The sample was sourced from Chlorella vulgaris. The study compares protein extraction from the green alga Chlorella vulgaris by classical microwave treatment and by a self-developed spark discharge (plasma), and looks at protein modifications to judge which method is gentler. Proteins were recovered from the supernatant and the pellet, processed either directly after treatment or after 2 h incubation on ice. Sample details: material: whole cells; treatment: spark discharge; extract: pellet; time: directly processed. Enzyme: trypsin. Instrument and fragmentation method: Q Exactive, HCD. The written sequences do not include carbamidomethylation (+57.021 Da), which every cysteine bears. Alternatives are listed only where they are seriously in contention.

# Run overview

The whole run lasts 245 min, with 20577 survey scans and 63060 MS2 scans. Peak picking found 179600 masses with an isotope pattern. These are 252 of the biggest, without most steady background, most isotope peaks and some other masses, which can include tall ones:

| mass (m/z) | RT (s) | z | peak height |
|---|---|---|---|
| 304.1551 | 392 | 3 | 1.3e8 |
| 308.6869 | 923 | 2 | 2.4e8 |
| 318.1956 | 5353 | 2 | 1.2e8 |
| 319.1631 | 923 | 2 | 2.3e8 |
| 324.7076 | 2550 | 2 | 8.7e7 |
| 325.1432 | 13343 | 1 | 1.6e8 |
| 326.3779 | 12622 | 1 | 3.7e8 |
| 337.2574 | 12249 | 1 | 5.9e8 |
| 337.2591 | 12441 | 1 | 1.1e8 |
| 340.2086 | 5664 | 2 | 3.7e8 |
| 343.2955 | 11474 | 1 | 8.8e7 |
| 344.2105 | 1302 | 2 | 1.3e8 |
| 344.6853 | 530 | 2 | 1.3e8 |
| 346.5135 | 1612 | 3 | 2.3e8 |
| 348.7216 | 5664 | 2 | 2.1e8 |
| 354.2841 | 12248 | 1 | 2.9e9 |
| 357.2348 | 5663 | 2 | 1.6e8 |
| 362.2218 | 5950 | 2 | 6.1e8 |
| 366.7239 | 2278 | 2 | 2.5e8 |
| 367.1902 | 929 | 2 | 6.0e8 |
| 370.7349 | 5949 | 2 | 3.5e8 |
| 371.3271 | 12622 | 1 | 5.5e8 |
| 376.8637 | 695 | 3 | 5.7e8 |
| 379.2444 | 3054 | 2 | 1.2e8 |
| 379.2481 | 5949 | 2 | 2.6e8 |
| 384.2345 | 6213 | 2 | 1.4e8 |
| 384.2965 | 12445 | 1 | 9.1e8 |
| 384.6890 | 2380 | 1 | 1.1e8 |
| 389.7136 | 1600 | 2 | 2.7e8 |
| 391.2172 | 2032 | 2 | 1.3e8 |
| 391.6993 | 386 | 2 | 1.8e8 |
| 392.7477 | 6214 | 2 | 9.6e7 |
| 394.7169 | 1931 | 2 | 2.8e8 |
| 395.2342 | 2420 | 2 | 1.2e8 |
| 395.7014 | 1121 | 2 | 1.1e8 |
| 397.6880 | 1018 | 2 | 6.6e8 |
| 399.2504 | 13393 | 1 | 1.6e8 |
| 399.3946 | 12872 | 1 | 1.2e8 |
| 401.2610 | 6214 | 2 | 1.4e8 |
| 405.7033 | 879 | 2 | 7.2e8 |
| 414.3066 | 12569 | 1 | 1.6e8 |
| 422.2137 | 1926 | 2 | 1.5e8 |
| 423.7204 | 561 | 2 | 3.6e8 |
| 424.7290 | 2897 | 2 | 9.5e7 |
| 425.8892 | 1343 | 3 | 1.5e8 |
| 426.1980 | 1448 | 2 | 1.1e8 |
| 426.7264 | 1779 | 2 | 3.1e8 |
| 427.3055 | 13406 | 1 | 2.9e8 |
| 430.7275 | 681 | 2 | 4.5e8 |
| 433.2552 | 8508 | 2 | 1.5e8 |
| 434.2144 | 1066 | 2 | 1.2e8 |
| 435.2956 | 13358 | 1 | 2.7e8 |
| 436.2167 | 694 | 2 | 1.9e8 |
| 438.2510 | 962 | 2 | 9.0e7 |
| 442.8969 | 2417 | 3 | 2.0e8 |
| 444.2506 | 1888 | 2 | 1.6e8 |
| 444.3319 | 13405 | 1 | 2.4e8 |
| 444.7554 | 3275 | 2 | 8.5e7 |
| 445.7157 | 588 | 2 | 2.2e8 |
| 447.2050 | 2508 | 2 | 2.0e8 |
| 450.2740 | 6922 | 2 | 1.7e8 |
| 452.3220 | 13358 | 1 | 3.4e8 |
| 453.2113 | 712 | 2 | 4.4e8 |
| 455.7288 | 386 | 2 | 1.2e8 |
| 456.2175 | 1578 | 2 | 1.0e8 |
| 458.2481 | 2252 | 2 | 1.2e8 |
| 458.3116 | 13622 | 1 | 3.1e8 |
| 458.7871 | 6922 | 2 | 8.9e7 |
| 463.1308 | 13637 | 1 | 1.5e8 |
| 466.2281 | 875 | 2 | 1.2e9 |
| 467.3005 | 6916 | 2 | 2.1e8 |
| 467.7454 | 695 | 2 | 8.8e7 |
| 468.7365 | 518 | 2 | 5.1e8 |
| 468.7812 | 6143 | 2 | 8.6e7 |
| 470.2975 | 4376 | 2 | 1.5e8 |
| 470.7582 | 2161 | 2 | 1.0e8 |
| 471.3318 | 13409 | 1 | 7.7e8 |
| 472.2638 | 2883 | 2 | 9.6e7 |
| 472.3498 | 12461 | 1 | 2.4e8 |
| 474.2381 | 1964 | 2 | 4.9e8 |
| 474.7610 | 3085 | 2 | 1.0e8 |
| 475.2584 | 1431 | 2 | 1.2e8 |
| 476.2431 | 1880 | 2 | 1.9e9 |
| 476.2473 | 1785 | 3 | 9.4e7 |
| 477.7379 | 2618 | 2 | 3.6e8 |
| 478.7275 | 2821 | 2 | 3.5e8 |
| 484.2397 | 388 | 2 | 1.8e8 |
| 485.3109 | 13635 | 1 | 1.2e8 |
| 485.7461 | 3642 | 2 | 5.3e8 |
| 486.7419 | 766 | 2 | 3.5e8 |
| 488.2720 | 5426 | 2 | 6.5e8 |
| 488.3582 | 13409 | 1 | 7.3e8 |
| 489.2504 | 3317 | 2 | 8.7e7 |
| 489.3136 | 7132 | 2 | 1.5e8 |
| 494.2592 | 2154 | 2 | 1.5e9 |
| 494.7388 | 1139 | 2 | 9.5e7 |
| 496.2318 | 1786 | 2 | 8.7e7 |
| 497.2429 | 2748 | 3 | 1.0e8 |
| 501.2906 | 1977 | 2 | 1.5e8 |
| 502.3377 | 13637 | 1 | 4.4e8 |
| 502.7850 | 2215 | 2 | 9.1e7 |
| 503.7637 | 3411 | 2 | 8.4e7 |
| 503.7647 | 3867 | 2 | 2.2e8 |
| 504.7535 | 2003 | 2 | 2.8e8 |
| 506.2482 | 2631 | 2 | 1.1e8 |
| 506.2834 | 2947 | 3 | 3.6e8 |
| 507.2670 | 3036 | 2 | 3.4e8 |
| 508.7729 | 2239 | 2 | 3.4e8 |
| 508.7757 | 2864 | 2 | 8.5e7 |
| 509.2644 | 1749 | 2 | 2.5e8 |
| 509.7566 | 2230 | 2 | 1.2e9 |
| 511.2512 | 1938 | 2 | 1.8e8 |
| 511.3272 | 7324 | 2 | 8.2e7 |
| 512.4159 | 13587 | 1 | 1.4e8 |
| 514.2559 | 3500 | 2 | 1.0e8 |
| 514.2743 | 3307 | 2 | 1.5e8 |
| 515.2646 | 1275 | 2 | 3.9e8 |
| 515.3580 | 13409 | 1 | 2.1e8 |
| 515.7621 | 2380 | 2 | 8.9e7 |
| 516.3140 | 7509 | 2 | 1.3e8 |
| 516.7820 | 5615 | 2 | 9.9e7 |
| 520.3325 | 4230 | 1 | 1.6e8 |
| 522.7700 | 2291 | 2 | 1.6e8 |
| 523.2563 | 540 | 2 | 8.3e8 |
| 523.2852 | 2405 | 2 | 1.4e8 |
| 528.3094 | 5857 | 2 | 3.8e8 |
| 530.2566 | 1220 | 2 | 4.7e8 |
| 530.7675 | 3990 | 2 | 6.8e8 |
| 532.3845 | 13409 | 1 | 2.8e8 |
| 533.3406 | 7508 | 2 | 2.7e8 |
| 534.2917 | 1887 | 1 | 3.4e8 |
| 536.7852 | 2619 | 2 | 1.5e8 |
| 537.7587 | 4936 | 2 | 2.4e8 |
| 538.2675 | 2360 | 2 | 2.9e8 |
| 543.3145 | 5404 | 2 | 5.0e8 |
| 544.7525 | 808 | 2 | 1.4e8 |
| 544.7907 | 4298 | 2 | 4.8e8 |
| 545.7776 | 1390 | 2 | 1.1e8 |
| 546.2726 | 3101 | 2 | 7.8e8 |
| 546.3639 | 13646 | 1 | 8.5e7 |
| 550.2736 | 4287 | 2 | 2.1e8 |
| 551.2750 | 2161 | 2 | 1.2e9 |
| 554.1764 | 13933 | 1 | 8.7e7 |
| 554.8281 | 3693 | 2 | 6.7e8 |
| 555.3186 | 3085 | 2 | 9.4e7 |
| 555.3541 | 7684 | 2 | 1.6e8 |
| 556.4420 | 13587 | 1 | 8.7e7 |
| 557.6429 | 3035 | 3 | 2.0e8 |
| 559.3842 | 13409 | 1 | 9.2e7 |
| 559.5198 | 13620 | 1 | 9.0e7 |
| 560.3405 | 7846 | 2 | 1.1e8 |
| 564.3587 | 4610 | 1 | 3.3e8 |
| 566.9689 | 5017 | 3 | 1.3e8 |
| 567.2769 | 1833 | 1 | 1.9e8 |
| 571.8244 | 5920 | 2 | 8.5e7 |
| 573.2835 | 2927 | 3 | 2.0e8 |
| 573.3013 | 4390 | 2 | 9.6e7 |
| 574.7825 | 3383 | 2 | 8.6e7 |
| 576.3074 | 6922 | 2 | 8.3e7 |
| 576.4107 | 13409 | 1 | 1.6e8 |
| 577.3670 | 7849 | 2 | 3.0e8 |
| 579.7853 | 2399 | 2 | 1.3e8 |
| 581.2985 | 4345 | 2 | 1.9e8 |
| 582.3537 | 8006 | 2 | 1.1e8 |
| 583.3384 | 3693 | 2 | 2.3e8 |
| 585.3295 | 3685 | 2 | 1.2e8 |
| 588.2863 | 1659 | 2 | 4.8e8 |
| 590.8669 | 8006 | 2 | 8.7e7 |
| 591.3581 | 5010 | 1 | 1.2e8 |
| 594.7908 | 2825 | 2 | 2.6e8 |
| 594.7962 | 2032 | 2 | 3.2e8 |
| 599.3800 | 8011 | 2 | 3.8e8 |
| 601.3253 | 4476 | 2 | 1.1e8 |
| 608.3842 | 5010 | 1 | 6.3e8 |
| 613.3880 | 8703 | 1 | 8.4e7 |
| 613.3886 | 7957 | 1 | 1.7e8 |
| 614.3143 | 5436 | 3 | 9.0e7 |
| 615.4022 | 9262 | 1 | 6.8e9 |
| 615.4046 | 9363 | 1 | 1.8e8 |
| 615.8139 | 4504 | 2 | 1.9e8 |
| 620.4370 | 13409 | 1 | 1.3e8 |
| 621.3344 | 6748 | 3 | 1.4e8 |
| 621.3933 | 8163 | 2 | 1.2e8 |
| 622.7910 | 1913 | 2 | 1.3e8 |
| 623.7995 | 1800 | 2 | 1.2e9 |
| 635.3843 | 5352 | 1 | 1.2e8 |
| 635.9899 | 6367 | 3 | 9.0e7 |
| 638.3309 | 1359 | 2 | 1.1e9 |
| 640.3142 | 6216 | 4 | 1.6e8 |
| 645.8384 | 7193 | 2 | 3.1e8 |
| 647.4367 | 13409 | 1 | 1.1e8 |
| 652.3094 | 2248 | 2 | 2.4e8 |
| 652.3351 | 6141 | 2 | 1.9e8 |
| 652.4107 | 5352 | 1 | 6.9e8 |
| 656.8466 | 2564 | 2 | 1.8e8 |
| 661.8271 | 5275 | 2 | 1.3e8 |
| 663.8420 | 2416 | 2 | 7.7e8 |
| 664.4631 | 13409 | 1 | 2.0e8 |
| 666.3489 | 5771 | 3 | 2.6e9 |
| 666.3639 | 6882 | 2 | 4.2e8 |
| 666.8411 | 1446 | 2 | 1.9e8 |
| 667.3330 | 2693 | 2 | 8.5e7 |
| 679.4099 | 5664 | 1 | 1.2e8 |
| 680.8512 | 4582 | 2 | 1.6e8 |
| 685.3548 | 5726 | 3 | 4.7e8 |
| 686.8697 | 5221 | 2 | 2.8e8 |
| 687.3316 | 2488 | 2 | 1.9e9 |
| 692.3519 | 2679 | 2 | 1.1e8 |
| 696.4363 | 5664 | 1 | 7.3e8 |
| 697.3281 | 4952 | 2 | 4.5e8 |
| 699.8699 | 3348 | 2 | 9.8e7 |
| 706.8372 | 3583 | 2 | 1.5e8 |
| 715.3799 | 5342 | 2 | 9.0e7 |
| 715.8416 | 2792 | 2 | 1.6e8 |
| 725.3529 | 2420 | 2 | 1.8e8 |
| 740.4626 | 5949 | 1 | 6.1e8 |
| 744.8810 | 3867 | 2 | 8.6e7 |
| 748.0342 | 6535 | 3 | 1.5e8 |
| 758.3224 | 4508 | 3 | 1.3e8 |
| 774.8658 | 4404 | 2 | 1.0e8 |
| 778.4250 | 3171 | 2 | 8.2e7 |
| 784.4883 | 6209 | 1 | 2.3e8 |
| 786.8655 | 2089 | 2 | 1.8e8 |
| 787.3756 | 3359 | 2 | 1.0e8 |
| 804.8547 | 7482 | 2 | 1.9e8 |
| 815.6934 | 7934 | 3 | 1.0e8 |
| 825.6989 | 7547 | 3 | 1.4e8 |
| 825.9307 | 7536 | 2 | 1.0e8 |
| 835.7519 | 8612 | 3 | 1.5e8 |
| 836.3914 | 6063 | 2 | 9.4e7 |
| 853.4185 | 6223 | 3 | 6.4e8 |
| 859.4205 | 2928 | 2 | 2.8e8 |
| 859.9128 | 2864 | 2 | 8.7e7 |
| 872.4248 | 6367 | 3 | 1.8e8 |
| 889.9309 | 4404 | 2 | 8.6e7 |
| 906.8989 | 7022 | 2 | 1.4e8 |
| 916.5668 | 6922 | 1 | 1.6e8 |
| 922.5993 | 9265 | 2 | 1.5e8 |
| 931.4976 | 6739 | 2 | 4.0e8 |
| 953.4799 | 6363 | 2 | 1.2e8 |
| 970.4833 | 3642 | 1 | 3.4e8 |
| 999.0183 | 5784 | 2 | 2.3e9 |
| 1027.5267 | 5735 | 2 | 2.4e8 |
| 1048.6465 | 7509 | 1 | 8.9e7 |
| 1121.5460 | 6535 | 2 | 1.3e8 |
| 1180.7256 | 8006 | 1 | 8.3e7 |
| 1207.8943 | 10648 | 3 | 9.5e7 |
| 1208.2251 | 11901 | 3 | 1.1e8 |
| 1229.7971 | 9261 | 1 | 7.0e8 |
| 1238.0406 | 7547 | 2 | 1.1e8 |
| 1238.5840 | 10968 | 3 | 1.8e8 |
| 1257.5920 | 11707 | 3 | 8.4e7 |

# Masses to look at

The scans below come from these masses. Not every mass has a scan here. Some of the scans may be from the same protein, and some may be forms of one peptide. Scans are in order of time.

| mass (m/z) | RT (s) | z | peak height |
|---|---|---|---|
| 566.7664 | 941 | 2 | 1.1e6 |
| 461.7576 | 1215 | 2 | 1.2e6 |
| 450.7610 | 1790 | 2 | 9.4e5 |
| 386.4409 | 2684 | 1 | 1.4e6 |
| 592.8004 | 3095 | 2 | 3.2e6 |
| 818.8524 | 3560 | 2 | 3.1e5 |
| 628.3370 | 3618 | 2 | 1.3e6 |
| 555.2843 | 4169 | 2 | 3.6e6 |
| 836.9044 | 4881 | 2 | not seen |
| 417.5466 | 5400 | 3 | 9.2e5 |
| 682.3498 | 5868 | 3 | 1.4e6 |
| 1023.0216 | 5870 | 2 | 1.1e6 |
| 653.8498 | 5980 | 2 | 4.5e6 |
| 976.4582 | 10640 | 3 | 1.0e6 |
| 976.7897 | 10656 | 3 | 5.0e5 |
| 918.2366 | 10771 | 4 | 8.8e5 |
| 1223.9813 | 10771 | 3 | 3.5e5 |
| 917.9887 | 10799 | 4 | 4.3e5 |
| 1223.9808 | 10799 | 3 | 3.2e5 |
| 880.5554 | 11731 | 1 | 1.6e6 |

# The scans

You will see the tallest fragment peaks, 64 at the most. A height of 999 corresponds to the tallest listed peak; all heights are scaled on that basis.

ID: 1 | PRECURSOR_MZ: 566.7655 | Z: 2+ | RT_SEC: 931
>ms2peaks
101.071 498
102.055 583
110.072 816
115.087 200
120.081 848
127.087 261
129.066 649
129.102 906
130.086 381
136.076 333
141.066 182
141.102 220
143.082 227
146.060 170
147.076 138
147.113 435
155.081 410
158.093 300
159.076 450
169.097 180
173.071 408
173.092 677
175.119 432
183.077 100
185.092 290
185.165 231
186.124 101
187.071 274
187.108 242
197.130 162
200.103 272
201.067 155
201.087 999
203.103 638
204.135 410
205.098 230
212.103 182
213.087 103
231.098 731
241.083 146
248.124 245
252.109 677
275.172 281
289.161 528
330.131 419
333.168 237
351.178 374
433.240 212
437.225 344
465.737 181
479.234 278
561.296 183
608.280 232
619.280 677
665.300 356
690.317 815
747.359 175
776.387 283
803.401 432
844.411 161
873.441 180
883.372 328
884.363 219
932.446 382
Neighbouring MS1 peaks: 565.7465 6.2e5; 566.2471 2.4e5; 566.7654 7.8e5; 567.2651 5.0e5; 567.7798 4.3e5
Peptide call: AEELASQDNR
Reliability: high
Other possibilities: none
Assignments: 101.071 immonium Q | 102.055 immonium E | 158.093 y1-NH3 | 173.092 a2 | 175.119 y1 | 183.077 b2-H2O | 201.087 b2 | 289.161 y2 | 330.131 b3 | 619.280 y5 | 690.317 y6 | 803.401 y7 | 932.446 y8

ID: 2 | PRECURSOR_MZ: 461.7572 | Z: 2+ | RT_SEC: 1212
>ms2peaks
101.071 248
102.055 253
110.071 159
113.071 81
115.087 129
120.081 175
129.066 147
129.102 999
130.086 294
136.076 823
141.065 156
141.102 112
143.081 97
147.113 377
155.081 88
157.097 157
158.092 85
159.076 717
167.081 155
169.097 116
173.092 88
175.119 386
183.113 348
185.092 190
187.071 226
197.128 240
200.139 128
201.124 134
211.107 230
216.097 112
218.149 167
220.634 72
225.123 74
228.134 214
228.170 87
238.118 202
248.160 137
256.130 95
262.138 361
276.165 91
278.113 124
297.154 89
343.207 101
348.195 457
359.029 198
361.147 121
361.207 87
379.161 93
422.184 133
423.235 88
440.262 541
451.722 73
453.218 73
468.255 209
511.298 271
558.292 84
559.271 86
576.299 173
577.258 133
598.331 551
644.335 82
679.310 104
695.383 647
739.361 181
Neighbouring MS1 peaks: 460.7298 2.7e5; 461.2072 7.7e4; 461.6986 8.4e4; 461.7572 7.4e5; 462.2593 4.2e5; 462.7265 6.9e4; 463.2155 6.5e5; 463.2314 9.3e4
Peptide call: LNPSAPPAR
Reliability: fairly high
Other possibilities: none
Assignments: 158.092 y1-NH3 | 175.119 y1 | 200.139 a2 | 211.107 b2-NH3 | 220.634 y4 2+ | 228.134 b2 | 238.118 int. PSA-H2O | 256.130 int. PSA | 343.207 y3 | 348.195 y7 2+ | 423.235 y4-NH3 | 440.262 y4 | 511.298 y5 | 598.331 y6 | 695.383 y7

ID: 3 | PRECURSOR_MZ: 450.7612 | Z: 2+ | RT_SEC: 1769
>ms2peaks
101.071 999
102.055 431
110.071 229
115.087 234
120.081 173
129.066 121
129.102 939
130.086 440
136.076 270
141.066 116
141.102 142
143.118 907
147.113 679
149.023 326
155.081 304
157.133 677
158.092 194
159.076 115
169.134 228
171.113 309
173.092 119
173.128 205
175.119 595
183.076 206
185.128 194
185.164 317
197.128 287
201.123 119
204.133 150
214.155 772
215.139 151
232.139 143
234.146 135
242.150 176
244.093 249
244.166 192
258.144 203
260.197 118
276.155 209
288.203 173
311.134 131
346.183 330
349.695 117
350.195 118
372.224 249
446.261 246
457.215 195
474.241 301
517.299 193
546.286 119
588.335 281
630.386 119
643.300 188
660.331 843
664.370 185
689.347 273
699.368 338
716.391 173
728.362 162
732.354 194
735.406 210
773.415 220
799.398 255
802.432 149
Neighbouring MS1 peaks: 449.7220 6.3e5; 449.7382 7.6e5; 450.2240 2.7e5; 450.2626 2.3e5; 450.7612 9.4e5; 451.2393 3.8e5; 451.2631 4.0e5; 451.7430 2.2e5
Peptide call: ALQAAGLEK
Reliability: high
Other possibilities: none
Assignments: 101.071 immonium Q | 102.055 immonium E | 129.102 y1-H2O | 130.086 y1-NH3 | 147.113 y1 | 157.133 a2 | 185.128 b2 | 242.150 int. AGL | 258.144 y2-H2O | 276.155 y2 | 349.695 y7-H2O 2+ | 446.261 y4 | 517.299 y5 | 588.335 y6 | 699.368 y7-NH3 | 716.391 y7

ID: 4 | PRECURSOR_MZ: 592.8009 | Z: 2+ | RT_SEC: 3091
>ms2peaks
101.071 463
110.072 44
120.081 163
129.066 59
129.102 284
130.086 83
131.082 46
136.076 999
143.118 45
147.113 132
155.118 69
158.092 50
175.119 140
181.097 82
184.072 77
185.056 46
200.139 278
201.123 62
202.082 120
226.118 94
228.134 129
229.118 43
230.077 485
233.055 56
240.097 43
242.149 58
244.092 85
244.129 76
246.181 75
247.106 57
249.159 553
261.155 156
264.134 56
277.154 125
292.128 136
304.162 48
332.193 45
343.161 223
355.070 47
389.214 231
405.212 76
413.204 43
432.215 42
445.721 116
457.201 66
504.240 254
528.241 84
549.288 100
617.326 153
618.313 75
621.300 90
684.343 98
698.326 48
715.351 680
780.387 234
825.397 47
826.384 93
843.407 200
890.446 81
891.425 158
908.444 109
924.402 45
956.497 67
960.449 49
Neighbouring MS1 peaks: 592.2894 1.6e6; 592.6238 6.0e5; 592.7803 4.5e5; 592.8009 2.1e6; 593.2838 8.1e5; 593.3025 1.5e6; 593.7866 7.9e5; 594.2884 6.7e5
Peptide call: LYQYIDGANK
Reliability: high
Other possibilities: none
Assignments: 101.071 immonium Q | 129.102 y1-H2O | 130.086 y1-NH3 | 136.076 immonium Y | 147.113 y1 | 244.092 int. DGA | 244.129 y2-NH3 | 249.159 a2 | 261.155 y2 | 277.154 b2 | 332.193 y3 | 389.214 y4 | 405.212 b3 | 445.721 y8-H2O 2+ | 504.240 y5 | 617.326 y6 | 780.387 y7 | 891.425 y8-NH3 | 908.444 y8

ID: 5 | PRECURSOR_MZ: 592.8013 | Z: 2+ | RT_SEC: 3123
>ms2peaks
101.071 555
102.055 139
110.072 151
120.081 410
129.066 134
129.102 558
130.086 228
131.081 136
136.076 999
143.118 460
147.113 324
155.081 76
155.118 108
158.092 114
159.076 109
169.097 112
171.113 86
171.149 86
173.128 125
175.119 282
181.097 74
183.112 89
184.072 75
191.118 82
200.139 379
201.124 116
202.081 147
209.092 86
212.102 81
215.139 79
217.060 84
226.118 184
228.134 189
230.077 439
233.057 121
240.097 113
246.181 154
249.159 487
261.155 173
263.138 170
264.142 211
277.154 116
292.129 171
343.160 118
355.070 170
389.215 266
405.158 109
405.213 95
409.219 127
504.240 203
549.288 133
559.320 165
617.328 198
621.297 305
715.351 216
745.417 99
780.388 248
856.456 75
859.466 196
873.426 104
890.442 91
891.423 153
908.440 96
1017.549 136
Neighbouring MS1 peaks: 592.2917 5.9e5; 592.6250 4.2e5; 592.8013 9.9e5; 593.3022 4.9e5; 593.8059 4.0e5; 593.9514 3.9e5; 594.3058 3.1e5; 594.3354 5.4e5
Same precursor as scan 4. Shared peaks include that scan's b3, y1, y2, y4, y5, y6, y7 and y8.
Peptide call: LYQYIDGANK
Reliability: high
Other possibilities: none
Assignments: 101.071 immonium Q | 129.102 y1-H2O | 130.086 y1-NH3 | 136.076 immonium Y | 147.113 y1 | 249.159 a2 | 261.155 y2 | 277.154 b2 | 389.215 y4 | 405.213 b3 | 504.240 y5 | 617.328 y6 | 780.388 y7 | 890.442 y8-H2O | 891.423 y8-NH3 | 908.440 y8

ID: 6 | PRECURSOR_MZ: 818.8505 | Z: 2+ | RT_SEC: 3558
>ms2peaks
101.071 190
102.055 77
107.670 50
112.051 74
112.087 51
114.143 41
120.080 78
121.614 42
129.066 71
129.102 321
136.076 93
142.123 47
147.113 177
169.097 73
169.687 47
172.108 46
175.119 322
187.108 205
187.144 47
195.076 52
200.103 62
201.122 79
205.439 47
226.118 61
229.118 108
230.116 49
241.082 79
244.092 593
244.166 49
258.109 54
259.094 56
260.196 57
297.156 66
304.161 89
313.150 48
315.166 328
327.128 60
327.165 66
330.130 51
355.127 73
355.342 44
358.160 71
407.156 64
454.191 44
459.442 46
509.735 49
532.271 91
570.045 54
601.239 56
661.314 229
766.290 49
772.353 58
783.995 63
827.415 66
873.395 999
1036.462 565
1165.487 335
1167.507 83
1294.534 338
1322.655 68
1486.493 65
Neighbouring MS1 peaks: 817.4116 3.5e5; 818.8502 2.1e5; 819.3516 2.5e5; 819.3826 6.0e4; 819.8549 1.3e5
Peptide call: AGDVEEYPDEVEER
Reliability: high
Other possibilities: none
Assignments: 101.071 a2 | 102.055 immonium E | 112.087 immonium R-NH3 | 129.066 b2 | 136.076 immonium Y | 175.119 y1 | 201.122 int. VE-CO | 229.118 int. VE | 241.082 int. EE-H2O | 244.092 b3 | 259.094 int. EE | 304.161 y2 | 358.160 int. VEE | 454.191 b5-H2O | 532.271 y4 | 601.239 b6 | 661.314 y5 | 873.395 y7 | 1036.462 y8 | 1165.487 y9 | 1294.534 y10

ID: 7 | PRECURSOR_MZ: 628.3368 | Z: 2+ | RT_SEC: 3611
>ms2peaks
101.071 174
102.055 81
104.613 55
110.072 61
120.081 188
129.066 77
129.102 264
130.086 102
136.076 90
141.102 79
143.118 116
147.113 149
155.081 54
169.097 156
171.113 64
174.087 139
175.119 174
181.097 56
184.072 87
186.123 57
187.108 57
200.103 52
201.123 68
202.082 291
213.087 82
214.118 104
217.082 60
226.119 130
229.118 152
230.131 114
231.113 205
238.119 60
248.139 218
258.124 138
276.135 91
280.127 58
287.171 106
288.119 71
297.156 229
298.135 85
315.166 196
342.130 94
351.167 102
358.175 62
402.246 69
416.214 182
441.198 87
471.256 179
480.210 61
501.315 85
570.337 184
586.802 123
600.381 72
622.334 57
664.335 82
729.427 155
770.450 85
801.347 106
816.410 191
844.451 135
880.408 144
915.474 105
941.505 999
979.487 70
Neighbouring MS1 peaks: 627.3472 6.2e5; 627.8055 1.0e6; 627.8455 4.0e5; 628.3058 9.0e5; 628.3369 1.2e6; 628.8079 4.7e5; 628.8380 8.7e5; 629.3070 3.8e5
Peptide call: NSLPDEVVVQR
Reliability: high
Other possibilities: none
Assignments: 101.071 immonium Q | 102.055 immonium E | 174.087 a2 | 175.119 y1 | 184.072 b2-H2O | 202.082 b2 | 287.171 a3 | 297.156 b3-H2O | 315.166 b3 | 342.130 int. PDE | 402.246 y3 | 441.198 int. PDEV | 471.256 y8 2+ | 501.315 y4 | 600.381 y5 | 729.427 y6 | 844.451 y7 | 941.505 y8
Probable co-eluting peptide: QFVSEALEGM[Oxidation]K/2 at m/z 627.81, with 147.113 y1 | 276.135 b2 | 351.167 y3 | 480.210 y4 | 664.335 y6 | 880.408 y8

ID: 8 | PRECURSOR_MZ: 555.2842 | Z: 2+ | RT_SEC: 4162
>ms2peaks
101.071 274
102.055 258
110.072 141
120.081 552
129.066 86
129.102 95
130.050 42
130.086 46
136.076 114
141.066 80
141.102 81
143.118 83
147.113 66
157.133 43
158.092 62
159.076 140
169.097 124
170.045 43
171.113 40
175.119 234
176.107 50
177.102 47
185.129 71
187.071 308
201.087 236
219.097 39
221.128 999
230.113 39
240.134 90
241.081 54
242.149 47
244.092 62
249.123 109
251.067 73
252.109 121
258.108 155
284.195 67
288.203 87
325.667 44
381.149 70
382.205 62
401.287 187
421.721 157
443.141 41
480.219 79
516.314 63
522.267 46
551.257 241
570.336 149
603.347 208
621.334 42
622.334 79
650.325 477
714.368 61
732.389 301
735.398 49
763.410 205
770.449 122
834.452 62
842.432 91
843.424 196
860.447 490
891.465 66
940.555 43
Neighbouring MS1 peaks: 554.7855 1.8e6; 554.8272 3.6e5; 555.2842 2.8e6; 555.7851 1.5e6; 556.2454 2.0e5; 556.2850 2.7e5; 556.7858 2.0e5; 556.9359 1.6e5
Peptide call: HNEVAVLAGEA
Reliability: fairly high
Other possibilities: none
Assignments: 102.055 immonium E | 110.072 immonium H | 201.087 y2-H2O | 219.097 y2 | 242.149 int. LAG | 252.109 b2 | 258.108 y3-H2O | 284.195 int. AVL | 325.667 b6 2+ | 381.149 b3 | 382.205 b7 2+ | 480.219 b4 | 551.257 b5 | 622.334 a6 | 650.325 b6 | 763.410 b7 | 834.452 b8 | 891.465 b9
Probable co-eluting peptide: TFQESDLLR/2 at m/z 554.79, with 175.119 y1 | 249.123 b2 | 288.203 y2 | 401.287 y3 | 516.314 y4 | 603.347 y5 | 732.389 y6 | 860.447 y7

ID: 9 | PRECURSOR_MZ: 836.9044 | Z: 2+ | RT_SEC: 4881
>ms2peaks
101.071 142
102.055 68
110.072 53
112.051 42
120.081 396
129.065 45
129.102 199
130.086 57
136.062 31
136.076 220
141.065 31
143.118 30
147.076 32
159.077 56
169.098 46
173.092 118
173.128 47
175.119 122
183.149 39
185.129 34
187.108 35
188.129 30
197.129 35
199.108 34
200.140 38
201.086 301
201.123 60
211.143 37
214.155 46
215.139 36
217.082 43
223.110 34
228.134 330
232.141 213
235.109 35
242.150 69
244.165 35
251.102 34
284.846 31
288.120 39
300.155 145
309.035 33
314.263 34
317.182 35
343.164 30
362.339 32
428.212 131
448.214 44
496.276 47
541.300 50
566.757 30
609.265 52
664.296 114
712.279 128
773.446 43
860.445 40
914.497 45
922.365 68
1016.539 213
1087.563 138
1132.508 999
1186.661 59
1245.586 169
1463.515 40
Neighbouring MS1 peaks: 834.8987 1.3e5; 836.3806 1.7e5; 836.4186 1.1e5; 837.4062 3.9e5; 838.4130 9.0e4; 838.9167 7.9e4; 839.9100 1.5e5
Peptide call: AEVQLPLEESETDGR
Reliability: high
Other possibilities: none
Assignments: 101.071 immonium Q | 102.055 immonium E | 173.092 a2 | 175.119 y1 | 183.149 int. LP-CO | 200.140 int. VQ-CO | 201.086 b2 | 211.143 int. LP | 214.155 int. QL-CO | 217.082 int. ES | 228.134 int. VQ | 232.141 y2 | 242.150 int. QL | 300.155 b3 | 428.212 b4 | 448.214 y4 | 541.300 b5 | 566.757 y10 2+ | 664.296 y6 | 922.365 y8 | 1132.508 y10 | 1245.586 y11

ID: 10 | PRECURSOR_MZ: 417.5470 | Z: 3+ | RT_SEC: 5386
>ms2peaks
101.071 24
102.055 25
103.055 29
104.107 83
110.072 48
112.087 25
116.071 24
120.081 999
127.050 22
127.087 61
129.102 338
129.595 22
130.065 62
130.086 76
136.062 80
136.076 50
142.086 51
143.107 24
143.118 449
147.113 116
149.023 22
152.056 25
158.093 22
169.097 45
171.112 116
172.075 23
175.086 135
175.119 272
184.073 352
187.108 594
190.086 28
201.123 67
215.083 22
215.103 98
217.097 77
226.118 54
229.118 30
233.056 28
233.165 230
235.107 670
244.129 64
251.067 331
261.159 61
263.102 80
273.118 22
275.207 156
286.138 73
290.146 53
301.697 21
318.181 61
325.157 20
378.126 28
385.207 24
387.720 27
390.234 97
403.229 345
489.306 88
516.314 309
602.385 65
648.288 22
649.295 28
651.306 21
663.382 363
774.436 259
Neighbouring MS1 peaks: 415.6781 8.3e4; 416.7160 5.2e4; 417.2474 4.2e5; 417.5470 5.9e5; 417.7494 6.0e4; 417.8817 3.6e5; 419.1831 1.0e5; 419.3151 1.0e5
Peptide call: DFDVGDLVDKK
Reliability: high
Other possibilities: none
Assignments: 120.081 immonium F | 129.102 y1-H2O | 129.595 y2-NH3 2+ | 130.086 y1-NH3 | 147.113 y1 | 187.108 y3-NH3 2+ | 201.123 int. DL-CO | 215.103 int. DV | 229.118 int. DL | 235.107 a2 | 244.129 int. DK | 263.102 b2 | 275.207 y2 | 286.138 int. GDL | 301.697 y5 2+ | 378.126 b3 | 385.207 int. VGDL | 387.720 y7 2+ | 390.234 y3 | 489.306 y4 | 602.385 y5 | 774.436 y7

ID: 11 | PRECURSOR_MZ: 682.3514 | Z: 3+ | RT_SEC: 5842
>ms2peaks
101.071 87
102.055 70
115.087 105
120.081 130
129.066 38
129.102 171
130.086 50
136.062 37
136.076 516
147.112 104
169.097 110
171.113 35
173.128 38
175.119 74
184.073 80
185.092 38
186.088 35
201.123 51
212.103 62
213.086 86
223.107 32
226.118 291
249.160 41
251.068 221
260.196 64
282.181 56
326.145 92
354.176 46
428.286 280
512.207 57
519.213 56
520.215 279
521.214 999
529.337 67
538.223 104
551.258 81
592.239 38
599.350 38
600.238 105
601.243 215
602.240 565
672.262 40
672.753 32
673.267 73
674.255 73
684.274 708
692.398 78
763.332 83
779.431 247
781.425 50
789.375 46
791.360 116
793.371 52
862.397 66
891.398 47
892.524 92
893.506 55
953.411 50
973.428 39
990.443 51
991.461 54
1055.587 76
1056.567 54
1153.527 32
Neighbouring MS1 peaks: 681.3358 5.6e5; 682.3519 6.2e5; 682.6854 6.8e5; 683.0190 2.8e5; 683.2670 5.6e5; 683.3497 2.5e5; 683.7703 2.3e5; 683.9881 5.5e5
Peptide call: GAPQPNNPDVYLSYTPALK
Reliability: high
Other possibilities: none
Assignments: 101.071 a2 | 129.066 b2 | 129.102 y1-H2O | 130.086 y1-NH3 | 136.076 immonium Y | 147.112 y1 | 226.118 b3 | 260.196 y2 | 282.181 int. PAL | 326.145 int. PNN | 354.176 b4 | 428.286 y4 | 529.337 y5 | 538.223 int. PNNPD | 551.258 int. PQPNN | 692.398 y6 | 779.431 y7 | 891.398 b9 | 892.524 y8 | 973.428 b10-NH3 | 1055.587 y9 | 1153.527 b11

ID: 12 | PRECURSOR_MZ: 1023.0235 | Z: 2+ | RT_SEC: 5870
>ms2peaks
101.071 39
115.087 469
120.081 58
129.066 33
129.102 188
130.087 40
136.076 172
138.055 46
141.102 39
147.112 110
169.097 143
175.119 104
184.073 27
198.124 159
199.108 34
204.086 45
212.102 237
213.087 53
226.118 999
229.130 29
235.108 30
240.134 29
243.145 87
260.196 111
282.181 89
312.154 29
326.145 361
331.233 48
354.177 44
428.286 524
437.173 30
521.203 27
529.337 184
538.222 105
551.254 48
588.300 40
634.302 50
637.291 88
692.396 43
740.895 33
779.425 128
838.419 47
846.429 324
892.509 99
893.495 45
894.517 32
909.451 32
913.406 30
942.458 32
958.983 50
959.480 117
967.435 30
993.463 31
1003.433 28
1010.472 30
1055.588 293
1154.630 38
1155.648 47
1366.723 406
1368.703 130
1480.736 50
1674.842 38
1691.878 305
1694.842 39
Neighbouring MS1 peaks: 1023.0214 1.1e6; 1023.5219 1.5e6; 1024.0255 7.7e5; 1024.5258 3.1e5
The same neutral mass as scan 11, at another charge and at about the same time. Recurring here: that scan's y1, y2, y4, y5, y6, y7, y8 and y9.
Peptide call: GAPQPNNPDVYLSYTPALK
Reliability: high
Other possibilities: none
Assignments: 101.071 a2 | 129.066 b2 | 129.102 y1-H2O | 130.087 y1-NH3 | 136.076 immonium Y | 141.102 int. AP-CO | 147.112 y1 | 169.097 int. AP | 198.124 a3 | 199.108 int. TP | 212.102 int. PN | 213.087 int. PD | 226.118 b3 | 260.196 y2 | 282.181 int. PAL | 312.154 int. PDV | 326.145 int. PNN | 331.233 y3 | 354.177 b4 | 428.286 y4 | 529.337 y5 | 538.222 int. PNNPD | 551.254 int. PQPNN | 588.300 int. PDVYL | 637.291 int. PNNPDV | 692.396 y6 | 740.895 y13 2+ | 779.425 y7 | 846.429 y15 2+ | 892.509 y8 | 958.983 y17 2+ | 1055.588 y9 | 1154.630 y10 | 1366.723 y12 | 1674.842 y15-NH3 | 1691.878 y15

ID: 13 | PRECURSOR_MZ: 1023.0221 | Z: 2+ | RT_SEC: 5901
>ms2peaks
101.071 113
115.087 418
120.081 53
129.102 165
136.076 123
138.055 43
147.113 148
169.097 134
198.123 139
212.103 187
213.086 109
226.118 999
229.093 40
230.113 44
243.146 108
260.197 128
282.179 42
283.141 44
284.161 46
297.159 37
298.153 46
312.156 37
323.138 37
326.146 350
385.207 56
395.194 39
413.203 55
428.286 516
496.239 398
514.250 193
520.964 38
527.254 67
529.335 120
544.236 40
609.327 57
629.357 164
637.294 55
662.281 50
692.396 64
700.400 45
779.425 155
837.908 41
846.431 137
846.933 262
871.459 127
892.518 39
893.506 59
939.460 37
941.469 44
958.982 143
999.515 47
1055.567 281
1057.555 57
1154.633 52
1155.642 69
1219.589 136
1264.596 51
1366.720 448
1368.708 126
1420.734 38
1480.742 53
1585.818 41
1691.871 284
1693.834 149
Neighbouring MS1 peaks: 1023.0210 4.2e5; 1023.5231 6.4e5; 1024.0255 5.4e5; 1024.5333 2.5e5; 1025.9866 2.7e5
Same neutral mass as scan 11, at another charge. Shared peaks include that scan's y1, y2, y4, y5, y6, y7, y8 and y9.
Peptide call: GAPQPNNPDVYLSYTPALK
Reliability: high
Other possibilities: none
Assignments: 101.071 a2 | 129.102 y1-H2O | 136.076 immonium Y | 147.113 y1 | 169.097 int. AP | 198.123 a3 | 212.103 int. PN | 213.086 int. PD | 226.118 b3 | 229.093 int. NN | 260.197 y2 | 282.179 int. PAL | 312.156 int. PDV | 326.146 int. PNN | 428.286 y4 | 529.335 y5 | 637.294 int. PNNPDV | 662.281 b7-NH3 | 692.396 y6 | 779.425 y7 | 837.908 y15-NH3 2+ | 846.431 y15 2+ | 846.933 y15 2+ 13C | 892.518 y8 | 958.982 y17 2+ | 1055.567 y9 | 1154.633 y10 | 1155.642 y10 13C | 1366.720 y12 | 1480.742 y13 | 1691.871 y15

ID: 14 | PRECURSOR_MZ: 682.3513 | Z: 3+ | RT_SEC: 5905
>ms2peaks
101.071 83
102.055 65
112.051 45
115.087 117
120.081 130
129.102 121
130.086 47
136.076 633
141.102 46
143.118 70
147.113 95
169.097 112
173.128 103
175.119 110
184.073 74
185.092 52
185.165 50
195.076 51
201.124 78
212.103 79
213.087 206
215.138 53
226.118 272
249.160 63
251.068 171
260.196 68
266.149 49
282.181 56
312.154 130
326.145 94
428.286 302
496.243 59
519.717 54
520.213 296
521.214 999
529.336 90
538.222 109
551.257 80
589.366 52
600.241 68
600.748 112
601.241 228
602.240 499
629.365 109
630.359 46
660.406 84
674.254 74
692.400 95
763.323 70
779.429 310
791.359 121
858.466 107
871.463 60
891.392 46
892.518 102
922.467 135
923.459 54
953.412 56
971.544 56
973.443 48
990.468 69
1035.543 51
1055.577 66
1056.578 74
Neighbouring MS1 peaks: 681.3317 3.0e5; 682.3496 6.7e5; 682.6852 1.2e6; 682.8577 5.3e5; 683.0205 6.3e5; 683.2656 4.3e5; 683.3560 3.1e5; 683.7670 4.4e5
The same precursor as scan 11. The peaks in common include that scan's y1, y2, y4, y5, y6, y7, y8 and y9.
Peptide call: GAPQPNNPDVYLSYTPALK
Reliability: high
Other possibilities: none
Assignments: 101.071 a2 | 129.102 y1-H2O | 130.086 y1-NH3 | 136.076 immonium Y | 147.113 y1 | 226.118 b3 | 260.196 y2 | 282.181 int. PAL | 312.154 int. PDV | 326.145 int. PNN | 428.286 y4 | 529.336 y5 | 538.222 int. PNNPD | 551.257 int. PQPNN | 692.400 y6 | 779.429 y7 | 891.392 b9 | 892.518 y8 | 973.443 b10-NH3 | 990.468 b10 | 1055.577 y9 | 1056.578 y9 13C

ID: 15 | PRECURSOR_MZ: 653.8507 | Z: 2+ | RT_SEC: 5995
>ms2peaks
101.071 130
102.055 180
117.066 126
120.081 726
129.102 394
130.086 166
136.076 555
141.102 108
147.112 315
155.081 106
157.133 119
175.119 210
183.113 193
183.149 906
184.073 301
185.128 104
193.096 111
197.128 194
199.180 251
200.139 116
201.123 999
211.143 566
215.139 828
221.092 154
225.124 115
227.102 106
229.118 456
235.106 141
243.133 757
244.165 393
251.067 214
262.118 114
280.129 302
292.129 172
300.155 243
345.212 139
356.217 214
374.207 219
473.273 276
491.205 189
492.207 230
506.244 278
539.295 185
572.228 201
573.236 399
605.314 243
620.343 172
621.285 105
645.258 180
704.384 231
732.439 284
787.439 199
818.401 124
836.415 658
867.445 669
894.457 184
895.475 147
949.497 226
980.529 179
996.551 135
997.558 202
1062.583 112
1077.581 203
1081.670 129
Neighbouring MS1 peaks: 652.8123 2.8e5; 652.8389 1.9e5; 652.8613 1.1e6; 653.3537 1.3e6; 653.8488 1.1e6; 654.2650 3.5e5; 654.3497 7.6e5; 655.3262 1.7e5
Peptide call: DIPLYVVTEEK selected as M+1
Reliability: high
Other possibilities: none
Assignments: 102.055 immonium E | 129.102 y1-H2O | 130.086 y1-NH3 | 136.076 immonium Y | 147.112 y1 | 201.123 a2 | 229.118 b2 | 374.207 int. PLY | 473.273 int. PLYV | 506.244 y4 | 539.295 y9 2+ | 605.314 y5 | 704.384 y6 | 867.445 y7 | 980.529 y8 | 1077.581 y9

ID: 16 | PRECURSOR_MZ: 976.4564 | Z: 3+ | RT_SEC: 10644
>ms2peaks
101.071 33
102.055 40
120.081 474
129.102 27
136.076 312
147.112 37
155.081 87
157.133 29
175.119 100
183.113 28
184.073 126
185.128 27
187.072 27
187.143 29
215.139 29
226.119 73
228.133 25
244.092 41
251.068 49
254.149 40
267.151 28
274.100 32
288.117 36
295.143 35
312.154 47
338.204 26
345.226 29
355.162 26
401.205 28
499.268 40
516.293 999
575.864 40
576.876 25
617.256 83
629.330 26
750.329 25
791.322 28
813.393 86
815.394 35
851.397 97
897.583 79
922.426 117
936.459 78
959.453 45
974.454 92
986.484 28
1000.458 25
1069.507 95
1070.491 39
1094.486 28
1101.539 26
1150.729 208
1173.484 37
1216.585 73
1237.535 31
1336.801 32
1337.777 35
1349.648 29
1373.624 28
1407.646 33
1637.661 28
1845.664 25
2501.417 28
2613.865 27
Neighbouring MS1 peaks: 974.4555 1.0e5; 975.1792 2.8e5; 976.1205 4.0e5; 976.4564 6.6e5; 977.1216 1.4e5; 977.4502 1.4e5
Peptide call: LTDALDDAGLAYASGEFFFAGYDPPFR selected as M+1
Reliability: fairly high
Other possibilities: none
Assignments: 102.055 immonium E | 120.081 immonium F | 136.076 immonium Y | 157.133 int. AL-CO | 175.119 y1 | 185.128 int. AL | 187.072 int. DA | 187.143 a2 | 215.139 b2 | 244.092 int. DAG | 267.151 int. FF-CO | 288.117 int. TDA | 295.143 int. FF | 312.154 b3-H2O | 401.205 b4 | 499.268 y4-NH3 | 516.293 y4 | 815.394 b8 | 851.397 y7 | 922.426 y8 | 1069.507 y9 | 1216.585 y10

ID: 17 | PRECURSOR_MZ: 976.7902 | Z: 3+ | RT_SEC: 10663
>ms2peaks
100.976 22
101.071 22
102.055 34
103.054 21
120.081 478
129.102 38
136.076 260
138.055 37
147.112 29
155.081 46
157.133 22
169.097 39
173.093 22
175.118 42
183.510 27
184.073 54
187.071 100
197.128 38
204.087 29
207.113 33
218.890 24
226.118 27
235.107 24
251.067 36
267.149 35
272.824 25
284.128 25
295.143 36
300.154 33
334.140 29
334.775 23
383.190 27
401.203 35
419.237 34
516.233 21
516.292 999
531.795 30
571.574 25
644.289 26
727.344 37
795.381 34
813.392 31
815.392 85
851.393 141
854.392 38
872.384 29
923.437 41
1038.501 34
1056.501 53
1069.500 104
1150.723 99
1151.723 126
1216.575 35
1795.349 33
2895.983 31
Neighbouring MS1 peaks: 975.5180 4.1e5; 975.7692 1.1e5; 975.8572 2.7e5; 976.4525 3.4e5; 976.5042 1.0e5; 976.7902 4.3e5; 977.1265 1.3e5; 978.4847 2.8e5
Peptide call: LTDALDDAGLAYASGEFFFAGYDPPFR selected as M+2
Reliability: fairly high
Other possibilities: none
Assignments: 102.055 immonium E | 120.081 immonium F | 136.076 immonium Y | 175.118 y1 | 187.071 int. DA | 197.128 b2-H2O | 207.113 int. AY-CO | 235.107 int. AY | 267.149 int. FF-CO | 295.143 int. FF | 300.154 int. DAL | 334.140 int. GEF | 383.190 b4-H2O | 401.203 b4 | 419.237 y3 | 516.292 y4 | 815.392 b8 | 851.393 y7 | 854.392 y15 2+ | 872.384 b9 | 1038.501 b11-H2O | 1056.501 b11 | 1069.500 y9 | 1216.575 y10

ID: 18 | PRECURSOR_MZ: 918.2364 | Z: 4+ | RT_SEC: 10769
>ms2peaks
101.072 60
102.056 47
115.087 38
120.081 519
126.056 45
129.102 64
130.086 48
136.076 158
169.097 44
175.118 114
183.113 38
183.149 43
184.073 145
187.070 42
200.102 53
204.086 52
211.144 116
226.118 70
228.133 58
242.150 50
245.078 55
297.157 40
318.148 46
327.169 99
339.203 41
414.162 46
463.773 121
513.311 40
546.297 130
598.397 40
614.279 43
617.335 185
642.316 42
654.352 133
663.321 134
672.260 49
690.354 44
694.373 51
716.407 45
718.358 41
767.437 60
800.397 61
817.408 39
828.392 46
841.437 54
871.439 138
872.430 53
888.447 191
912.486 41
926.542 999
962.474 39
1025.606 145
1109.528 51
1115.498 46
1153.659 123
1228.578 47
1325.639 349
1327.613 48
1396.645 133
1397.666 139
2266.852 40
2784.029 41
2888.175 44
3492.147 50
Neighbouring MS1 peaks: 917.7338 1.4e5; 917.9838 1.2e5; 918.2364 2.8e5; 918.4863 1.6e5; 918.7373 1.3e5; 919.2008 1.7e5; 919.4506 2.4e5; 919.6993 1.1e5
Peptide call: FTNQGGIVAPQTSVEDLDELSSLLQVPLVAGTVNR selected as M+2
Reliability: fairly high
Other possibilities: none
Assignments: 101.072 immonium Q | 102.056 immonium E | 120.081 immonium F | 169.097 int. AP | 175.118 y1 | 183.149 int. PL-CO | 211.144 int. PL | 226.118 int. PQ | 228.133 int. QV | 242.150 int. LQ | 245.078 int. ED | 297.157 int. APQ | 463.773 y9 2+ | 513.311 y10 2+ | 546.297 y5 | 617.335 y6 | 690.354 a7 | 716.407 y7 | 718.358 b7 | 800.397 b8-NH3 | 817.408 b8 | 871.439 b9-NH3 | 888.447 b9 | 926.542 y9 | 1025.606 y10 | 1153.659 y11

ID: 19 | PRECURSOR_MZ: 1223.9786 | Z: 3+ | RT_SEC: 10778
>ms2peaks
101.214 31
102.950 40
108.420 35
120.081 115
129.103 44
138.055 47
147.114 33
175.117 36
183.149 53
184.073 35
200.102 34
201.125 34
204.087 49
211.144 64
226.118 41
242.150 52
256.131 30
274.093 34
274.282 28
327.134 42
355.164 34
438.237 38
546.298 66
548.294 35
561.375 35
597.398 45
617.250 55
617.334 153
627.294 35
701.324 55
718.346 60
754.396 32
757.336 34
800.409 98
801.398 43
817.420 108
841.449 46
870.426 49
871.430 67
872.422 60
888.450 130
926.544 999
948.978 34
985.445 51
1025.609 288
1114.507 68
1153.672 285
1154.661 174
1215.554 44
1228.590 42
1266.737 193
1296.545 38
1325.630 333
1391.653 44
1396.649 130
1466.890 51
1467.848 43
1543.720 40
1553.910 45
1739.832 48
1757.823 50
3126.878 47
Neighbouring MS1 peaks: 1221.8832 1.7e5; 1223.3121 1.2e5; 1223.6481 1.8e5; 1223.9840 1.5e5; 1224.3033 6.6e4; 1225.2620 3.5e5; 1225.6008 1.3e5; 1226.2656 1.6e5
Peptide call: FTNQGGIVAPQTSVEDLDELSSLLQVPLVAGTVNR selected as M+2
Reliability: fairly high
Other possibilities: none
Assignments: 120.081 immonium F | 175.117 y1 | 183.149 int. PL-CO | 201.125 int. LS | 211.144 int. PL | 226.118 int. PQ | 242.150 int. LQ | 546.298 y5 | 617.334 y6 | 701.324 b7-NH3 | 718.346 b7 | 800.409 b8-NH3 | 817.420 b8 | 871.430 b9-NH3 | 888.450 b9 | 926.544 y9 | 1025.609 y10 | 1153.672 y11 | 1266.737 y12 | 1466.890 y14 | 1553.910 y15 | 1739.832 b17-H2O

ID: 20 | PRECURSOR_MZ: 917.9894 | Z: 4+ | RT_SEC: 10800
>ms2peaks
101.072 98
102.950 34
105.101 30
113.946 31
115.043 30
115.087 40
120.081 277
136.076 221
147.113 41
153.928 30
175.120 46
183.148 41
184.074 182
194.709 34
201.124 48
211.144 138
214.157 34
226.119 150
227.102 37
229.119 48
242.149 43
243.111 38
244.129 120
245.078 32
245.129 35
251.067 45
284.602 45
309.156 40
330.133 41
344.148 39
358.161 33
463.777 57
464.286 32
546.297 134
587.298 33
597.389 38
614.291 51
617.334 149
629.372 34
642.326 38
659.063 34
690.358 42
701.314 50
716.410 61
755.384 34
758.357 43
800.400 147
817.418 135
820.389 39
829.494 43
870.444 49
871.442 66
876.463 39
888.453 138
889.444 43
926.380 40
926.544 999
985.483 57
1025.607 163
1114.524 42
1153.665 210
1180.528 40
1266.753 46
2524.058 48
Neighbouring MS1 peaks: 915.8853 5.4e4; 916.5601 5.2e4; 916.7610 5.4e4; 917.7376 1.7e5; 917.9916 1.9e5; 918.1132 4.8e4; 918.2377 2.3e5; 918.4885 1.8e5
Peptide call: FTNQGGIVAPQTSVEDLDELSSLLQVPLVAGTVNR selected as M+1
Reliability: fairly high
Other possibilities: none
Assignments: 101.072 immonium Q | 120.081 immonium F | 175.120 y1 | 183.148 int. PL-CO | 201.124 int. LS | 211.144 int. PL | 226.119 int. PQ | 229.119 int. VE | 242.149 int. LQ | 243.111 int. NQ | 245.078 int. ED | 358.161 int. EDL | 463.777 y9 2+ | 546.297 y5 | 617.334 y6 | 701.314 b7-NH3 | 716.410 y7 | 800.400 b8-NH3 | 817.418 b8 | 829.494 y8 | 870.444 b9-H2O | 871.442 b9-NH3 | 888.453 b9 | 926.544 y9 | 1025.607 y10 | 1153.665 y11 | 1266.753 y12

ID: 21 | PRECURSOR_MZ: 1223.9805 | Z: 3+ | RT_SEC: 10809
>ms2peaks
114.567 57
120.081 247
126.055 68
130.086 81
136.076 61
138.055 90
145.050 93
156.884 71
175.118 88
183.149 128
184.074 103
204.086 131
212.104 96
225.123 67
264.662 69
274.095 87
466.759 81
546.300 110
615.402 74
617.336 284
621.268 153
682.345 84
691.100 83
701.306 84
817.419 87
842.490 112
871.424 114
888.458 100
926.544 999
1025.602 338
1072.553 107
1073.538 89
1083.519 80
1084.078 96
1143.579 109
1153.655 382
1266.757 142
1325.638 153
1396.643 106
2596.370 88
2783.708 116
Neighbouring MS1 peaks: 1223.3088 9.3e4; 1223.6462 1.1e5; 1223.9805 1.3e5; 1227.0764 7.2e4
Peptide call: FTNQGGIVAPQTSVEDLDELSSLLQVPLVAGTVNR selected as M+2
Reliability: fairly high
Other possibilities: none
Assignments: 120.081 immonium F | 175.118 y1 | 546.300 y5 | 617.336 y6 | 817.419 b8 | 871.424 b9-NH3 | 888.458 b9 | 926.544 y9 | 1025.602 y10 | 1153.655 y11 | 1266.757 y12

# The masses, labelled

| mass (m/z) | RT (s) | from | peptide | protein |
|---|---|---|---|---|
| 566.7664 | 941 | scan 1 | AEELASQDNR | C2 domain-containing protein (A0A9D4TIZ3) |
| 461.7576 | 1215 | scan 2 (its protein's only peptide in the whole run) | LNPSAPPAR | Negatively light-regulated protein (A0A9D4TYH6) (rests on one peptide) |
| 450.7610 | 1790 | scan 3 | ALQAAGLEK | 3-oxoacyl-[acyl-carrier-protein] synthase (A0A9D4TTG6) |
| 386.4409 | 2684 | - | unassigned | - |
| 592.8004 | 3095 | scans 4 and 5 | LYQYIDGANK | SOUL heme-binding protein (A0A9D4TL97) |
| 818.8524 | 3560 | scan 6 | AGDVEEYPDEVEER | Histone-binding protein RBBP4-like N-terminal domain-containing protein (A0A9D4TYG5) |
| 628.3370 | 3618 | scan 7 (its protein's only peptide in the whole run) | NSLPDEVVVQR | EIF6 (rests on one peptide) |
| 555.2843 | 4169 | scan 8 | HNEVAVLAGEA | SOUL heme-binding protein (A0A9D4TL97) |
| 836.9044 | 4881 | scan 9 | AEVQLPLEESETDGR | Histone-binding protein RBBP4-like N-terminal domain-containing protein (A0A9D4TYG5) |
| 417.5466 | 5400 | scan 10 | DFDVGDLVDKK | 3-oxoacyl-[acyl-carrier-protein] synthase (A0A9D4TTG6) |
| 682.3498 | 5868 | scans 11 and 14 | GAPQPNNPDVYLSYTPALK | SOUL heme-binding protein (A0A9D4TL97) |
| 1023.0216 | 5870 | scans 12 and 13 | GAPQPNNPDVYLSYTPALK | SOUL heme-binding protein (A0A9D4TL97) |
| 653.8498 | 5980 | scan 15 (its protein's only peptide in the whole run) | DIPLYVVTEEK selected as M+1 | Glucokinase (A0A9D4TNY8) (rests on one peptide) |
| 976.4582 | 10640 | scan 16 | LTDALDDAGLAYASGEFFFAGYDPPFR selected as M+1 | SOUL heme-binding protein (A0A9D4TL97) |
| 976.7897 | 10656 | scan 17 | LTDALDDAGLAYASGEFFFAGYDPPFR selected as M+2 | SOUL heme-binding protein (A0A9D4TL97) |
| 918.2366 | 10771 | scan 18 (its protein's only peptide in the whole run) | FTNQGGIVAPQTSVEDLDELSSLLQVPLVAGTVNR selected as M+2 | EIF6 (rests on one peptide) |
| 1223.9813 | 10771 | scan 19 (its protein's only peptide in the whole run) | FTNQGGIVAPQTSVEDLDELSSLLQVPLVAGTVNR selected as M+2 | EIF6 (rests on one peptide) |
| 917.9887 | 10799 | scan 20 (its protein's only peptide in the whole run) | FTNQGGIVAPQTSVEDLDELSSLLQVPLVAGTVNR selected as M+1 | EIF6 (rests on one peptide) |
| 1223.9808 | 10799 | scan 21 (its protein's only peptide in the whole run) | FTNQGGIVAPQTSVEDLDELSSLLQVPLVAGTVNR selected as M+2 | EIF6 (rests on one peptide) |
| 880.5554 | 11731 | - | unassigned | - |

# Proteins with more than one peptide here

- Scans 3 and 10: 2 peptides of 3-oxoacyl-[acyl-carrier-protein] synthase (D9Q98_002568, A0A9D4TTG6). These scans cover residues 98-108 and 127-135 of its 463 residues.
- Scans 4, 5, 8, 11, 12, 13, 14, 16 and 17: 4 peptides of SOUL heme-binding protein (D9Q98_007456, A0A9D4TL97). These scans cover residues 101-110, 151-169, 192-218 and 223-233 of its 240 residues.
- Scans 6 and 9: 2 peptides of Histone-binding protein RBBP4-like N-terminal domain-containing protein (D9Q98_000473, A0A9D4TYG5). These scans cover residues 4-17 and 85-99 of its 414 residues.
- Scans 7, 18, 19, 20 and 21: 2 peptides of Eukaryotic translation initiation factor 6 (EIF6, A0A9D4TXX7). These scans cover residues 86-96 and 154-188 of its 245 residues.